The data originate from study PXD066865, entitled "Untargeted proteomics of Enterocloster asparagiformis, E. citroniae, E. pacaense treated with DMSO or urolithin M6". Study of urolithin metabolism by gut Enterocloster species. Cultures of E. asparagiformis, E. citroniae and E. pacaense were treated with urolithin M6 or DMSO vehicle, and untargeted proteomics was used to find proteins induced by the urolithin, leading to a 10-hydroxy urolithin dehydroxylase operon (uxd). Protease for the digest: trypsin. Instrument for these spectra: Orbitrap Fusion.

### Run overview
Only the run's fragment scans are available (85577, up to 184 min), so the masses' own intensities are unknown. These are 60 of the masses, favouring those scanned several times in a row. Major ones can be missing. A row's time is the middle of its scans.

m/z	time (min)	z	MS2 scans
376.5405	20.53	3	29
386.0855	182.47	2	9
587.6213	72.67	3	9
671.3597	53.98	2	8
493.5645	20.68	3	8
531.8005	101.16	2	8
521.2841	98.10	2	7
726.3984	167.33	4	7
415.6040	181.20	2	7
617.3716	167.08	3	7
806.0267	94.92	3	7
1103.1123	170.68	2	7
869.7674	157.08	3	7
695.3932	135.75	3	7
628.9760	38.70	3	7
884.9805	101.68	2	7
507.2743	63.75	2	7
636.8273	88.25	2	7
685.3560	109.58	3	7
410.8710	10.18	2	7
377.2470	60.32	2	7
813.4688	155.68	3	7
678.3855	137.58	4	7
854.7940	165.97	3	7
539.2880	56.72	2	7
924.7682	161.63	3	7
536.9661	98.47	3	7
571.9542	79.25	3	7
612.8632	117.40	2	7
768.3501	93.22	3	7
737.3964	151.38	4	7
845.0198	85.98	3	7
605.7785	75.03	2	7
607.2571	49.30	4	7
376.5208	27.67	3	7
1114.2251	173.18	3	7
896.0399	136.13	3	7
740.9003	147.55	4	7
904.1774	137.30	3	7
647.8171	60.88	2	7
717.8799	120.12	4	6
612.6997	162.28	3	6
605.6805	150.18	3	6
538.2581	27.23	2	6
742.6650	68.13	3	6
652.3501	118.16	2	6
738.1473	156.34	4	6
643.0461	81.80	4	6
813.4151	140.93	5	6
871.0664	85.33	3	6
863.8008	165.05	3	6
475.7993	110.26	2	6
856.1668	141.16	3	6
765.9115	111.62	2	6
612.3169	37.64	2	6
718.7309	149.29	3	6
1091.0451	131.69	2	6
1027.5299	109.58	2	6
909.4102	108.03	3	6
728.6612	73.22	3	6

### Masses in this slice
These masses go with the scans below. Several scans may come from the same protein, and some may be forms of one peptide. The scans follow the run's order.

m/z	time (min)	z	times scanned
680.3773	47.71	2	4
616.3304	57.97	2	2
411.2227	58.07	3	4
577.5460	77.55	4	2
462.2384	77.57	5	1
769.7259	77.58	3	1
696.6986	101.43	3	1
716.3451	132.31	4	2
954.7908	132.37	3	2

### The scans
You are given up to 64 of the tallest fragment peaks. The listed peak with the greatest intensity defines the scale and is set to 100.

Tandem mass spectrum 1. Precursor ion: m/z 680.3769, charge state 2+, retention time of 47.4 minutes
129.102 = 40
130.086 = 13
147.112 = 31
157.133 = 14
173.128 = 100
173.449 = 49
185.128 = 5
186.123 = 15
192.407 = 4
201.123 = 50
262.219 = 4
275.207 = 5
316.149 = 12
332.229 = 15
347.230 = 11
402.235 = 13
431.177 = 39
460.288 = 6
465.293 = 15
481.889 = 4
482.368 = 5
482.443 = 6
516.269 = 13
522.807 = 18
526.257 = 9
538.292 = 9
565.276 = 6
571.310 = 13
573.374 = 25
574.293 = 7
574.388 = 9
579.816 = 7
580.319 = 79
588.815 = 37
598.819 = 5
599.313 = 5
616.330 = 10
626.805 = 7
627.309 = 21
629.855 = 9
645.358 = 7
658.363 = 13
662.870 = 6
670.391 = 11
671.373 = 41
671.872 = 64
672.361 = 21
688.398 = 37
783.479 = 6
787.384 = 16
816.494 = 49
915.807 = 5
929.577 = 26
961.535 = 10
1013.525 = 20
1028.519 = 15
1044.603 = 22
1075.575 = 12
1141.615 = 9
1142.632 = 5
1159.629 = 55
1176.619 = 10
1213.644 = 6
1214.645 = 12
Peptide candidates:
1. TVDDLKDLQGKK	99%
Protein: a variant or close relative of Phosphoglycerate kinase (pgk, A0AA41K8E6, Enterocloster citroniae)
Peaks accounted for: y1 (147.11), y2 (275.21), y3 (332.23), y4 (460.29), y5 (573.37), y6 (688.40), y7 (816.49), y8 (929.58), y8^2 (465.29), y9 (1044.60), y9^2 (522.81), y10 (1159.63), y10^2 (580.32), y11^2 (629.86), b2 (201.12), b3 (316.15), b4 (431.18), b6 (672.36), b7 (787.38), b9 (1028.52), b11 (1213.64), y1-H2O (129.10), y1-NH3 (130.09), y6-H2O (670.39), y10-H2O (1141.62), y10-H2O^2 (571.31), b5-H2O (526.26), a2 (173.13), p-H2O^2 (671.37), p-NH3^2 (671.87), GK internal (186.12)

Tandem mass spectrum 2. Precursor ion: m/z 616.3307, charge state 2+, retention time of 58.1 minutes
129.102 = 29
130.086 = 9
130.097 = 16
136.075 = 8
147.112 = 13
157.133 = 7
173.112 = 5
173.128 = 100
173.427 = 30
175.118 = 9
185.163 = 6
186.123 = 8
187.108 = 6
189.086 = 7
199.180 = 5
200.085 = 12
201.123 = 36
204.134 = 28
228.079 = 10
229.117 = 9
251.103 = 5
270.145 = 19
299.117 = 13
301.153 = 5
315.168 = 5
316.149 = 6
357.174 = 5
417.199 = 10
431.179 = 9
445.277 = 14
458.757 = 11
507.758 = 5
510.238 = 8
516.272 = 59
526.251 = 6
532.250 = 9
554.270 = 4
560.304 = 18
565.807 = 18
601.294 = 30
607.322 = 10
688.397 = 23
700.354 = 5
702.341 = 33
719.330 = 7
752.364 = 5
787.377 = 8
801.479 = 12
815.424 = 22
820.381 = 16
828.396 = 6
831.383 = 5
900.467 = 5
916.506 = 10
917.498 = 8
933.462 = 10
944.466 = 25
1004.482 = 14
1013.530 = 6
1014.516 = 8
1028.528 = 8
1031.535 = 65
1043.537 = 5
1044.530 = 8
Relative to scan 1, this peptide measures about 128.09 Da lighter. The peaks in common include that scan's b2, b3, b4, b7, b9 and y1. Moved by the same mass: scan 1's y3 to 204.13 (y2 here), y5 to 445.28 (y4 here), y6 to 560.30 (y5 here), y7 to 688.40 (y6 here), y8 to 801.48 (y7 here).
Peptide candidates:
1. TVDDLKDLQGK	99%
Protein: a variant or close relative of Phosphoglycerate kinase (pgk, A0AA41K8E6, Enterocloster citroniae)
Peaks accounted for: y1 (147.11), y2 (204.13), y4 (445.28), y5 (560.30), y6 (688.40), y7 (801.48), y8 (916.51), y8^2 (458.76), y9 (1031.54), y9^2 (516.27), y10^2 (565.81), b2 (201.12), b3 (316.15), b4 (431.18), b7 (787.38), b8 (900.47), b9 (1028.53), y1-H2O (129.10), y1-NH3 (130.09), y2-H2O (186.12), y2-NH3 (187.11), y3-NH3 (315.17), y9-H2O (1013.53), y9-NH3 (1014.52), y9-NH3^2 (507.76), b5-H2O (526.25), a2 (173.13), p-H2O^2 (607.32), DL internal (229.12), DLQ internal (357.17)

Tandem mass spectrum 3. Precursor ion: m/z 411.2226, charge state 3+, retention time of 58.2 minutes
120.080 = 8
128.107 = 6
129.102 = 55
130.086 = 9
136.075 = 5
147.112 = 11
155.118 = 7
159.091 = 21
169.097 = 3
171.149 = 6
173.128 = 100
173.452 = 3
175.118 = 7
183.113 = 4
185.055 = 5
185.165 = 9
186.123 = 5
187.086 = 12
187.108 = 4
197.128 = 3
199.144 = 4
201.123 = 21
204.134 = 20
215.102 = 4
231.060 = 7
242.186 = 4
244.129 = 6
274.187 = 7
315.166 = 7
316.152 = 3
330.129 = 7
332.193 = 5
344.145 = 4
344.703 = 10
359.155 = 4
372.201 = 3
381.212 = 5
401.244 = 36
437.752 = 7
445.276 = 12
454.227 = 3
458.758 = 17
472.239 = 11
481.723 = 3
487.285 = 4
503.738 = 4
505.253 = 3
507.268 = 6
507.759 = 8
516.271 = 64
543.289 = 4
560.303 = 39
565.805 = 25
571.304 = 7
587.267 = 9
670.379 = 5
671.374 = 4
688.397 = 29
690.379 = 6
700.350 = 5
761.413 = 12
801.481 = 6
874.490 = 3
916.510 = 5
The same neutral mass as scan 2, in a different charge state and at about the same time. Shared peaks include that scan's y4, y5, y6, y7, y8, y8^2, y9^2 and y10^2.
Peptide candidates:
1. TVDDLKDLQGK	99%
Protein: a variant or close relative of Phosphoglycerate kinase (pgk, A0AA41K8E6, Enterocloster citroniae)
Peaks accounted for: y1 (147.11), y2 (204.13), y3 (332.19), y4 (445.28), y5 (560.30), y6 (688.40), y6^2 (344.70), y7 (801.48), y7^2 (401.24), y8 (916.51), y8^2 (458.76), y9^2 (516.27), y10^2 (565.81), b2 (201.12), b3 (316.15), y1-H2O (129.10), y1-NH3 (130.09), y2-H2O (186.12), y2-NH3 (187.11), y3-NH3 (315.17), y6-NH3 (671.37), y9-H2O^2 (507.27), y9-NH3^2 (507.76), b2-H2O (183.11), a2 (173.13), VD internal (215.10), DD internal (231.06), LK internal (242.19), KD internal (244.13), VDD internal (330.13), DDL internal (344.15), DDLK internal (472.24)

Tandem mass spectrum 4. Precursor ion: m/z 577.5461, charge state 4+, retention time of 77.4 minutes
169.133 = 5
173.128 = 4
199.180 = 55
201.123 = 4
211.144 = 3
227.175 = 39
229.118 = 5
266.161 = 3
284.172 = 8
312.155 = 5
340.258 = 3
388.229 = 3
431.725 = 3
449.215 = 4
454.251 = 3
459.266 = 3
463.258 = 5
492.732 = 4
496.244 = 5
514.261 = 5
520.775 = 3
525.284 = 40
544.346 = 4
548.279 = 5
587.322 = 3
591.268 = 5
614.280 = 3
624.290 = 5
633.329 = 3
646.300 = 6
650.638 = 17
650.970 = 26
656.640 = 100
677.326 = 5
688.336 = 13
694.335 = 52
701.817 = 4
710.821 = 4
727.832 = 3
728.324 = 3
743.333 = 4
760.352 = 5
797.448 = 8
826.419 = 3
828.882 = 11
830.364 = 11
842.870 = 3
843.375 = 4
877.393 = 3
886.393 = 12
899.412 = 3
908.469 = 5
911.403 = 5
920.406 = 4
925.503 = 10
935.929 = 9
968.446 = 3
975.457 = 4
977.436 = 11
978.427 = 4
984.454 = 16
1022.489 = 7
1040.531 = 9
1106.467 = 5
Peptide candidates:
1. LLLPVDHVEGKEFSNDTEHK	99%
Protein: a variant or close relative of Phosphoglycerate kinase (pgk, A0AA41K8E6, Enterocloster citroniae)
Peaks accounted for: y2 (284.17), y4 (514.26), y6 (743.33), y7 (830.36), y8 (977.44), y9 (1106.47), y11^2 (646.30), y12^2 (710.82), y13^2 (760.35), y14^2 (828.88), y15^2 (886.39), y15^3 (591.27), y16^2 (935.93), y16^3 (624.29), y17^2 (984.45), y17^3 (656.64), y17^4 (492.73), y18^3 (694.34), b2 (227.18), b3 (340.26), y2-H2O (266.16), y4-H2O (496.24), y12-H2O^2 (701.82), y15-H2O^2 (877.39), y17-H2O^2 (975.46), a2 (199.18), VE-CO internal (201.12), LP internal (211.14), VE internal (229.12), PVD internal (312.16), PVDH internal (449.22), PVDHV internal (548.28), PVDHVE internal (677.33)

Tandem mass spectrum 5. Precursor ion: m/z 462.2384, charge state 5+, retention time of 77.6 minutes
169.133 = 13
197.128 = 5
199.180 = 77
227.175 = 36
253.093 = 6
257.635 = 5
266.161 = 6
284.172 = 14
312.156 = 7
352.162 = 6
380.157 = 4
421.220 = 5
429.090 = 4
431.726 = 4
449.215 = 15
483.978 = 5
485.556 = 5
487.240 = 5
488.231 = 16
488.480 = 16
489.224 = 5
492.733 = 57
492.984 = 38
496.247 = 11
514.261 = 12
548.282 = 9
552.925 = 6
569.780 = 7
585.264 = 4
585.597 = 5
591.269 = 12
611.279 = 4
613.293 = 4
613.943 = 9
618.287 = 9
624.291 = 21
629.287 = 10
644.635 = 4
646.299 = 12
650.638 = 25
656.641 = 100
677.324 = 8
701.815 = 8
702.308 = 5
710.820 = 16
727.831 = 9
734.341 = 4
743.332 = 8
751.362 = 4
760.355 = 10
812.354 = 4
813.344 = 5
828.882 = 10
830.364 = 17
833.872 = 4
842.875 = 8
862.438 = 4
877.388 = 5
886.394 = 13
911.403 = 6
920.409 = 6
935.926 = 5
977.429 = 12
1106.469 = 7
Same neutral mass as scan 4, at another charge and at about the same time. Recurring here: that scan's y12^2, y13^2, y14^2, y15^2, y15^3, y16^2, y16^3 and y17^3.
Peptide candidates:
1. LLLPVDHVEGKEFSNDTEHK	99%
Protein: a variant or close relative of Phosphoglycerate kinase (pgk, A0AA41K8E6, Enterocloster citroniae)
Peaks accounted for: y2 (284.17), y4 (514.26), y4^2 (257.64), y5 (629.29), y6 (743.33), y7 (830.36), y8 (977.43), y8^2 (489.22), y9 (1106.47), y11^2 (646.30), y12^2 (710.82), y13^2 (760.36), y14^2 (828.88), y14^3 (552.93), y15^2 (886.39), y15^3 (591.27), y16^2 (935.93), y16^3 (624.29), y17^3 (656.64), b2 (227.18), y2-H2O (266.16), y4-H2O (496.25), y5-H2O (611.28), y7-H2O (812.35), y7-NH3 (813.34), y12-H2O^2 (701.82), y12-NH3^2 (702.31), y15-H2O^2 (877.39), a2 (199.18), PV-CO internal (169.13), PV internal (197.13), DH internal (253.09), PVD internal (312.16), VDH internal (352.16), PVDH internal (449.22), PVDHV internal (548.28), PVDHVE internal (677.32)

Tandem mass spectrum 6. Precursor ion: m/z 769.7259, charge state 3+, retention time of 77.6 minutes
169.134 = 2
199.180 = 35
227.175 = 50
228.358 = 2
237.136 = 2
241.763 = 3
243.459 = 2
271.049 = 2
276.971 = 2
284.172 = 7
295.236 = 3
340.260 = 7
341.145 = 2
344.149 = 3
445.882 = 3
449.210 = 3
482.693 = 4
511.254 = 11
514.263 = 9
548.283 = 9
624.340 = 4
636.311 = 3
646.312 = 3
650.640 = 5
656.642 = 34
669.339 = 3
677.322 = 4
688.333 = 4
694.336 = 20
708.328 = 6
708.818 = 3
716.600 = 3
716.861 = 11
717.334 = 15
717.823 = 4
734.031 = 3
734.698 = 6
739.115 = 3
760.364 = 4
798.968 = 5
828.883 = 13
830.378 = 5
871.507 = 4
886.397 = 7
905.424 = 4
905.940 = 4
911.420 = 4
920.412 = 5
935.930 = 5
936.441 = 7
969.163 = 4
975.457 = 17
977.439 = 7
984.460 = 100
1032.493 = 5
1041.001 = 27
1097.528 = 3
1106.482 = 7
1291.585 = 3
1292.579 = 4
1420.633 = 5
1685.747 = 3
The same neutral mass as scan 5, at another charge and at about the same time. Recurring here: scan 5's y4, y8, y9, y13^2, y14^2, y15^2, y16^2 and y17^3.
Peptide candidates:
1. LLLPVDHVEGKEFSNDTEHK	99%
Protein: a variant or close relative of Phosphoglycerate kinase (pgk, A0AA41K8E6, Enterocloster citroniae)
Peaks accounted for: y2 (284.17), y4 (514.26), y8 (977.44), y9 (1106.48), y11 (1291.59), y12 (1420.63), y13^2 (760.36), y14^2 (828.88), y15^2 (886.40), y16^2 (935.93), y17^2 (984.46), y17^3 (656.64), y18^2 (1041.00), y18^3 (694.34), b2 (227.18), b3 (340.26), y17-H2O^2 (975.46), y18-NH3^2 (1032.49), a2 (199.18), HV internal (237.14), PVDHV internal (548.28), PVDHVE internal (677.32), y11 iso1 (1292.58)

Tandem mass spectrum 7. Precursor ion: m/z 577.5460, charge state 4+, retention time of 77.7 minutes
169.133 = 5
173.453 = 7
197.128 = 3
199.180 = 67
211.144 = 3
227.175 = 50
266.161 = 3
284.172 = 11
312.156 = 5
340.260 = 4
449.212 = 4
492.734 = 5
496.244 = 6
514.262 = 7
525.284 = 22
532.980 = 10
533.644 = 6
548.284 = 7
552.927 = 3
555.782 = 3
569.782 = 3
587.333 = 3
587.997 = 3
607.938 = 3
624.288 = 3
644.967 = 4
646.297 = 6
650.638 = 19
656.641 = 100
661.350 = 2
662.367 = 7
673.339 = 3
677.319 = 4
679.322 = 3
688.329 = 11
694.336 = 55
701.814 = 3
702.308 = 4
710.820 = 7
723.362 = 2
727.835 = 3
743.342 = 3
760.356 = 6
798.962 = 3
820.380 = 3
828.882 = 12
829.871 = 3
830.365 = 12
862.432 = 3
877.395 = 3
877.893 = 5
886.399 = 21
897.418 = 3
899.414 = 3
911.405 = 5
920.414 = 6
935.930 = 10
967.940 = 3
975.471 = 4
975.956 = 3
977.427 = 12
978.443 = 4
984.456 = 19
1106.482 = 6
The same precursor as scan 4 and at about the same time. Shared peaks include scan 4's y14^2, y15^2, y16^2, y16^3, y17^2, y17^3, y17^4 and y18^3.
Peptide candidates:
1. LLLPVDHVEGKEFSNDTEHK	99%
Protein: a variant or close relative of Phosphoglycerate kinase (pgk, A0AA41K8E6, Enterocloster citroniae)
Peaks accounted for: y2 (284.17), y4 (514.26), y7 (830.37), y8 (977.43), y9 (1106.48), y11^2 (646.30), y12^2 (710.82), y13^2 (760.36), y14^2 (828.88), y14^3 (552.93), y15^2 (886.40), y16^2 (935.93), y16^3 (624.29), y17^2 (984.46), y17^3 (656.64), y17^4 (492.73), y18^3 (694.34), b2 (227.18), b3 (340.26), y2-H2O (266.16), y4-H2O (496.24), y12-H2O^2 (701.81), y12-NH3^2 (702.31), y14-NH3^2 (820.38), y15-H2O^2 (877.40), y15-NH3^2 (877.89), y17-NH3^2 (975.96), a2 (199.18), PV-CO internal (169.13), PV internal (197.13), LP internal (211.14), PVD internal (312.16), PVDH internal (449.21), PVDHV internal (548.28)

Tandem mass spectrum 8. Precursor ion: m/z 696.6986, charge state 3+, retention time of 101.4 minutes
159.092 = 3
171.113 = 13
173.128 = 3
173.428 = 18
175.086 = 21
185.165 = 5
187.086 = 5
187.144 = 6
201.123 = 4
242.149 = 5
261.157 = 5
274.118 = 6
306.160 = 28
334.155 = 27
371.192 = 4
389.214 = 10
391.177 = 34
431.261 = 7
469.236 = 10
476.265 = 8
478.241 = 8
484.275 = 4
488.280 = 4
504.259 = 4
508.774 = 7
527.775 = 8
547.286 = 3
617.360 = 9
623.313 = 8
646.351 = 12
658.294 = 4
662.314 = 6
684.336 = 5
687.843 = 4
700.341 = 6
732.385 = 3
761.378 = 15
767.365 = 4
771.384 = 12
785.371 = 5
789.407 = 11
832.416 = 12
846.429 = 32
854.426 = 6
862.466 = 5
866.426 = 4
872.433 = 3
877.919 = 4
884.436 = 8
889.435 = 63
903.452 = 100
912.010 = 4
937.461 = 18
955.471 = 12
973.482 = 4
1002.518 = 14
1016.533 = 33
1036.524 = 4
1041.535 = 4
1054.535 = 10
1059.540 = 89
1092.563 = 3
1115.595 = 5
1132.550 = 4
Peptide candidates:
1. AVAELTDATTVIGGGDSVNAVK	99%
Protein: a variant or close relative of Phosphoglycerate kinase (pgk, A0AA41K8E6, Enterocloster citroniae)
Peaks accounted for: y4 (431.26), y6 (617.36), y7 (732.39), y8 (789.41), y9 (846.43), y10 (903.45), y11 (1016.53), y11^2 (508.77), y12 (1115.60), b2 (171.11), b3 (242.15), b4 (371.19), b5 (484.28), b8 (771.38), b9 (872.43), b10 (973.48), b9-H2O (854.43), b10-H2O (955.47), b11-H2O (1054.54)
Looks chimeric with: FWGLGADGTVGANK, charge 2, m/z 696.85; its peaks: y2 (261.16), b2 (334.16), y4 (389.21), b3 (391.18), y5 (488.28), b4 (504.26), y7 (646.35), y8 (761.38), y9 (832.42), y10 (889.44), y11 (1002.52), y12 (1059.54)

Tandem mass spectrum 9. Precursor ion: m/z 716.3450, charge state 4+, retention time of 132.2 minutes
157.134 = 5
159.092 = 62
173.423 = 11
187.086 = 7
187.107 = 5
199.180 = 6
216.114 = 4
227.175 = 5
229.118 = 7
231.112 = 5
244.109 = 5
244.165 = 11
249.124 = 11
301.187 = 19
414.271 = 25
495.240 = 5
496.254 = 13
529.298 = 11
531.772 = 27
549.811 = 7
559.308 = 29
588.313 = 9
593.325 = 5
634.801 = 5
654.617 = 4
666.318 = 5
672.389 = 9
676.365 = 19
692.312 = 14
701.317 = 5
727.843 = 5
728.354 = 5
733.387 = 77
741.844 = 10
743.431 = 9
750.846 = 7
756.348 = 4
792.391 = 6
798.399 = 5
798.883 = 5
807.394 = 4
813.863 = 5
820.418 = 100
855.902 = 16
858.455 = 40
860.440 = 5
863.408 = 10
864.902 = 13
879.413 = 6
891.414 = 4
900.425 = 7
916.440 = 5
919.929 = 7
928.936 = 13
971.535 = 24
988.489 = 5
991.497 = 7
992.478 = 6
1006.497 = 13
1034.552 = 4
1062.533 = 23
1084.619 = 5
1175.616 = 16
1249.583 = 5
Peptide candidates:
1. EFSNDTEHKVVDVIDAGWSGFDIGPK	99%
Protein: a variant or close relative of Phosphoglycerate kinase (pgk, A0AA41K8E6, Enterocloster citroniae)
Peaks accounted for: y2 (244.17), y3 (301.19), y4 (414.27), y5 (529.30), y6 (676.37), y7 (733.39), y8 (820.42), y9 (1006.50), y12 (1249.58), b12^2 (701.32), b13^2 (750.85), b14^2 (807.39), b15^2 (864.90), b16^2 (900.43), b17^2 (928.94), y9-H2O (988.49), y9-NH3^2 (495.24), b11-H2O^2 (634.80), b12-H2O^2 (692.31), b13-H2O^2 (741.84), b14-NH3^2 (798.88), b15-H2O^2 (855.90), b16-H2O^2 (891.41), b17-H2O^2 (919.93), a2 (249.12), GW-CO internal (216.11), ID internal (229.12), GW internal (244.11), TEHK internal (496.25), imm W (159.09)

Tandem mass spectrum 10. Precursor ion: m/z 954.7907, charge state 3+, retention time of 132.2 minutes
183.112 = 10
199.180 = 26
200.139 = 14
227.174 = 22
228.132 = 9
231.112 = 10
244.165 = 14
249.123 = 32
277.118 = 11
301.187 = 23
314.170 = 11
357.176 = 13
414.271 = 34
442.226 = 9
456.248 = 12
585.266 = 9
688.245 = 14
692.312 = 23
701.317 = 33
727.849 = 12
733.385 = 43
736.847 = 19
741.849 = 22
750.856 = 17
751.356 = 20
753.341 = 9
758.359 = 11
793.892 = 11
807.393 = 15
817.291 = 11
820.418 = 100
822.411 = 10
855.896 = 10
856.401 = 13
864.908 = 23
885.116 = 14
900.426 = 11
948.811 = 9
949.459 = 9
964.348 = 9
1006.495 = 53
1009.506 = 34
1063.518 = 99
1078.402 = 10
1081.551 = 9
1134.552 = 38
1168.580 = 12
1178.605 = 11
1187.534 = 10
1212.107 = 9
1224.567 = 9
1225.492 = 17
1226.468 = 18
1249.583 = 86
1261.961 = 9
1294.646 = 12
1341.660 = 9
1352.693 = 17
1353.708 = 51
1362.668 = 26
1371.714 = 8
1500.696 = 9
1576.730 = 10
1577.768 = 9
The same neutral mass as scan 9, at another charge and at about the same time. Shared peaks include that scan's b16^2, y2, y3, y4, y7, y8, y9 and y12.
Peptide candidates:
1. EFSNDTEHKVVDVIDAGWSGFDIGPK	99%
Protein: a variant or close relative of Phosphoglycerate kinase (pgk, A0AA41K8E6, Enterocloster citroniae)
Peaks accounted for: y2 (244.17), y3 (301.19), y4 (414.27), y7 (733.39), y8 (820.42), y9 (1006.50), y10 (1063.52), y11 (1134.55), y12 (1249.58), y13 (1362.67), b2 (277.12), b10 (1187.53), b12^2 (701.32), b13 (1500.70), b13^2 (750.86), b14^2 (807.39), b15^2 (864.91), b16^2 (900.43), b10-H2O^2 (585.27), b12-H2O^2 (692.31), b13-H2O^2 (741.85), b15-H2O^2 (855.90), b15-NH3^2 (856.40), a2 (249.12), VVD internal (314.17), IDAG internal (357.18), b13^2 iso1 (751.36)

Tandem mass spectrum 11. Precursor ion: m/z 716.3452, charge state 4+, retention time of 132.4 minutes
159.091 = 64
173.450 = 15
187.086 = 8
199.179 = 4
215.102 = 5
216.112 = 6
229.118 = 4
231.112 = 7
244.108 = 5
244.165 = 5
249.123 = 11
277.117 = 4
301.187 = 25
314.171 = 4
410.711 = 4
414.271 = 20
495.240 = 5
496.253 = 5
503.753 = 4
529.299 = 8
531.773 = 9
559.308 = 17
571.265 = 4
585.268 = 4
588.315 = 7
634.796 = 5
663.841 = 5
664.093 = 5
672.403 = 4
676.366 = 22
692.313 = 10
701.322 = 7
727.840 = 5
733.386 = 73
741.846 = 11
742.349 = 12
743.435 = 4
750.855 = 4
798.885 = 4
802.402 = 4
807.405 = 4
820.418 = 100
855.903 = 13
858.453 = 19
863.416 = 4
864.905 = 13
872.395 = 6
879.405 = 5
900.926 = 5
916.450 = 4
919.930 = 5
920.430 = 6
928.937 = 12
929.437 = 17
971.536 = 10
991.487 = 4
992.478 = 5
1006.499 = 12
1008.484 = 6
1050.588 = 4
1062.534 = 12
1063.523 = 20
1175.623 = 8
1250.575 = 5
Same precursor as scan 9 and at about the same time. Shared peaks include that scan's y2, y3, y4, y5, y6, y7, y8 and y9.
Peptide candidates:
1. EFSNDTEHKVVDVIDAGWSGFDIGPK	99%
Protein: a variant or close relative of Phosphoglycerate kinase (pgk, A0AA41K8E6, Enterocloster citroniae)
Peaks accounted for: y2 (244.17), y3 (301.19), y4 (414.27), y5 (529.30), y6 (676.37), y7 (733.39), y8 (820.42), y8^2 (410.71), y9 (1006.50), y9^2 (503.75), y10 (1063.52), b2 (277.12), b12^2 (701.32), b13^2 (750.86), b15^2 (864.91), b17^2 (928.94), y8-H2O (802.40), y9-NH3^2 (495.24), b10-H2O^2 (585.27), b11-H2O^2 (634.80), b12-H2O^2 (692.31), b13-H2O^2 (741.85), b14-NH3^2 (798.89), b15-H2O^2 (855.90), b17-H2O^2 (919.93), b17-NH3^2 (920.43), a2 (249.12), VD internal (215.10), GW-CO internal (216.11), ID internal (229.12), GW internal (244.11), VVD internal (314.17), TEHK internal (496.25), imm W (159.09), b13-H2O^2 iso1 (742.35), b17^2 iso1 (929.44)

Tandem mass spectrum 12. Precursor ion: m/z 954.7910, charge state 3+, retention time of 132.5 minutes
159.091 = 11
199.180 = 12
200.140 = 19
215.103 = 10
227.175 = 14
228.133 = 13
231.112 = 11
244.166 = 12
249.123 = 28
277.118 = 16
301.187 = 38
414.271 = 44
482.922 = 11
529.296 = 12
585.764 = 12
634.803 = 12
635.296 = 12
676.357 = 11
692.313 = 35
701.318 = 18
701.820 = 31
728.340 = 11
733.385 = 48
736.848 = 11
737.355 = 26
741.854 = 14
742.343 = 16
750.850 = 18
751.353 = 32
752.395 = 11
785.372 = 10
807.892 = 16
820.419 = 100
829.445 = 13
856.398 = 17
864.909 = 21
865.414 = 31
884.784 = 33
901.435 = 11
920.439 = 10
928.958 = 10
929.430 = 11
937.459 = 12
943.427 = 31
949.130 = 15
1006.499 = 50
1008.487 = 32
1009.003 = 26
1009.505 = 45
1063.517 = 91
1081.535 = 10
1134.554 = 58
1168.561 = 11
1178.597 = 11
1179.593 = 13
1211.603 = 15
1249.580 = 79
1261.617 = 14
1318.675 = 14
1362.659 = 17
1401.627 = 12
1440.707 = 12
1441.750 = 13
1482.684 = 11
The same neutral mass as scan 9, at another charge and at about the same time. The peaks in common include that scan's y3, y4, y5, y6, y7, y8, y9 and y12.
Peptide candidates:
1. EFSNDTEHKVVDVIDAGWSGFDIGPK	99%
Protein: a variant or close relative of Phosphoglycerate kinase (pgk, A0AA41K8E6, Enterocloster citroniae)
Peaks accounted for: y2 (244.17), y3 (301.19), y4 (414.27), y5 (529.30), y6 (676.36), y7 (733.39), y8 (820.42), y9 (1006.50), y10 (1063.52), y11 (1134.55), y12 (1249.58), y13 (1362.66), b2 (277.12), b12 (1401.63), b12^2 (701.32), b13^2 (750.85), b15^2 (864.91), b10-NH3^2 (585.76), b11-H2O^2 (634.80), b11-NH3^2 (635.30), b12-H2O^2 (692.31), b13-H2O (1482.68), b13-H2O^2 (741.85), b13-NH3^2 (742.34), b15-NH3^2 (856.40), a2 (249.12), VD internal (215.10), imm W (159.09), b12^2 iso1 (701.82), b13^2 iso1 (751.35), b15^2 iso1 (865.41)

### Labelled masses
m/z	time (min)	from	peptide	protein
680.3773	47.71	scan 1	TVDDLKDLQGKK	a variant or close relative of pgk
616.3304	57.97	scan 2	TVDDLKDLQGK	a variant or close relative of pgk
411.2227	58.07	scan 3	TVDDLKDLQGK	a variant or close relative of pgk
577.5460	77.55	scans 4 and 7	LLLPVDHVEGKEFSNDTEHK	a variant or close relative of pgk
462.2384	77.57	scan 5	LLLPVDHVEGKEFSNDTEHK	a variant or close relative of pgk
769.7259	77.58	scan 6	LLLPVDHVEGKEFSNDTEHK	a variant or close relative of pgk
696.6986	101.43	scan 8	AVAELTDATTVIGGGDSVNAVK	a variant or close relative of pgk
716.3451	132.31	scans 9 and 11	EFSNDTEHKVVDVIDAGWSGFDIGPK	a variant or close relative of pgk
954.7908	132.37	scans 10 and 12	EFSNDTEHKVVDVIDAGWSGFDIGPK	a variant or close relative of pgk

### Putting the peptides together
- Scans 1, 2, 3, 4, 5, 6, 7, 8, 9, 10, 11 and 12: 5 peptides of Phosphoglycerate kinase (pgk, A0AA41K8E6, Enterocloster citroniae) or of its close relatives.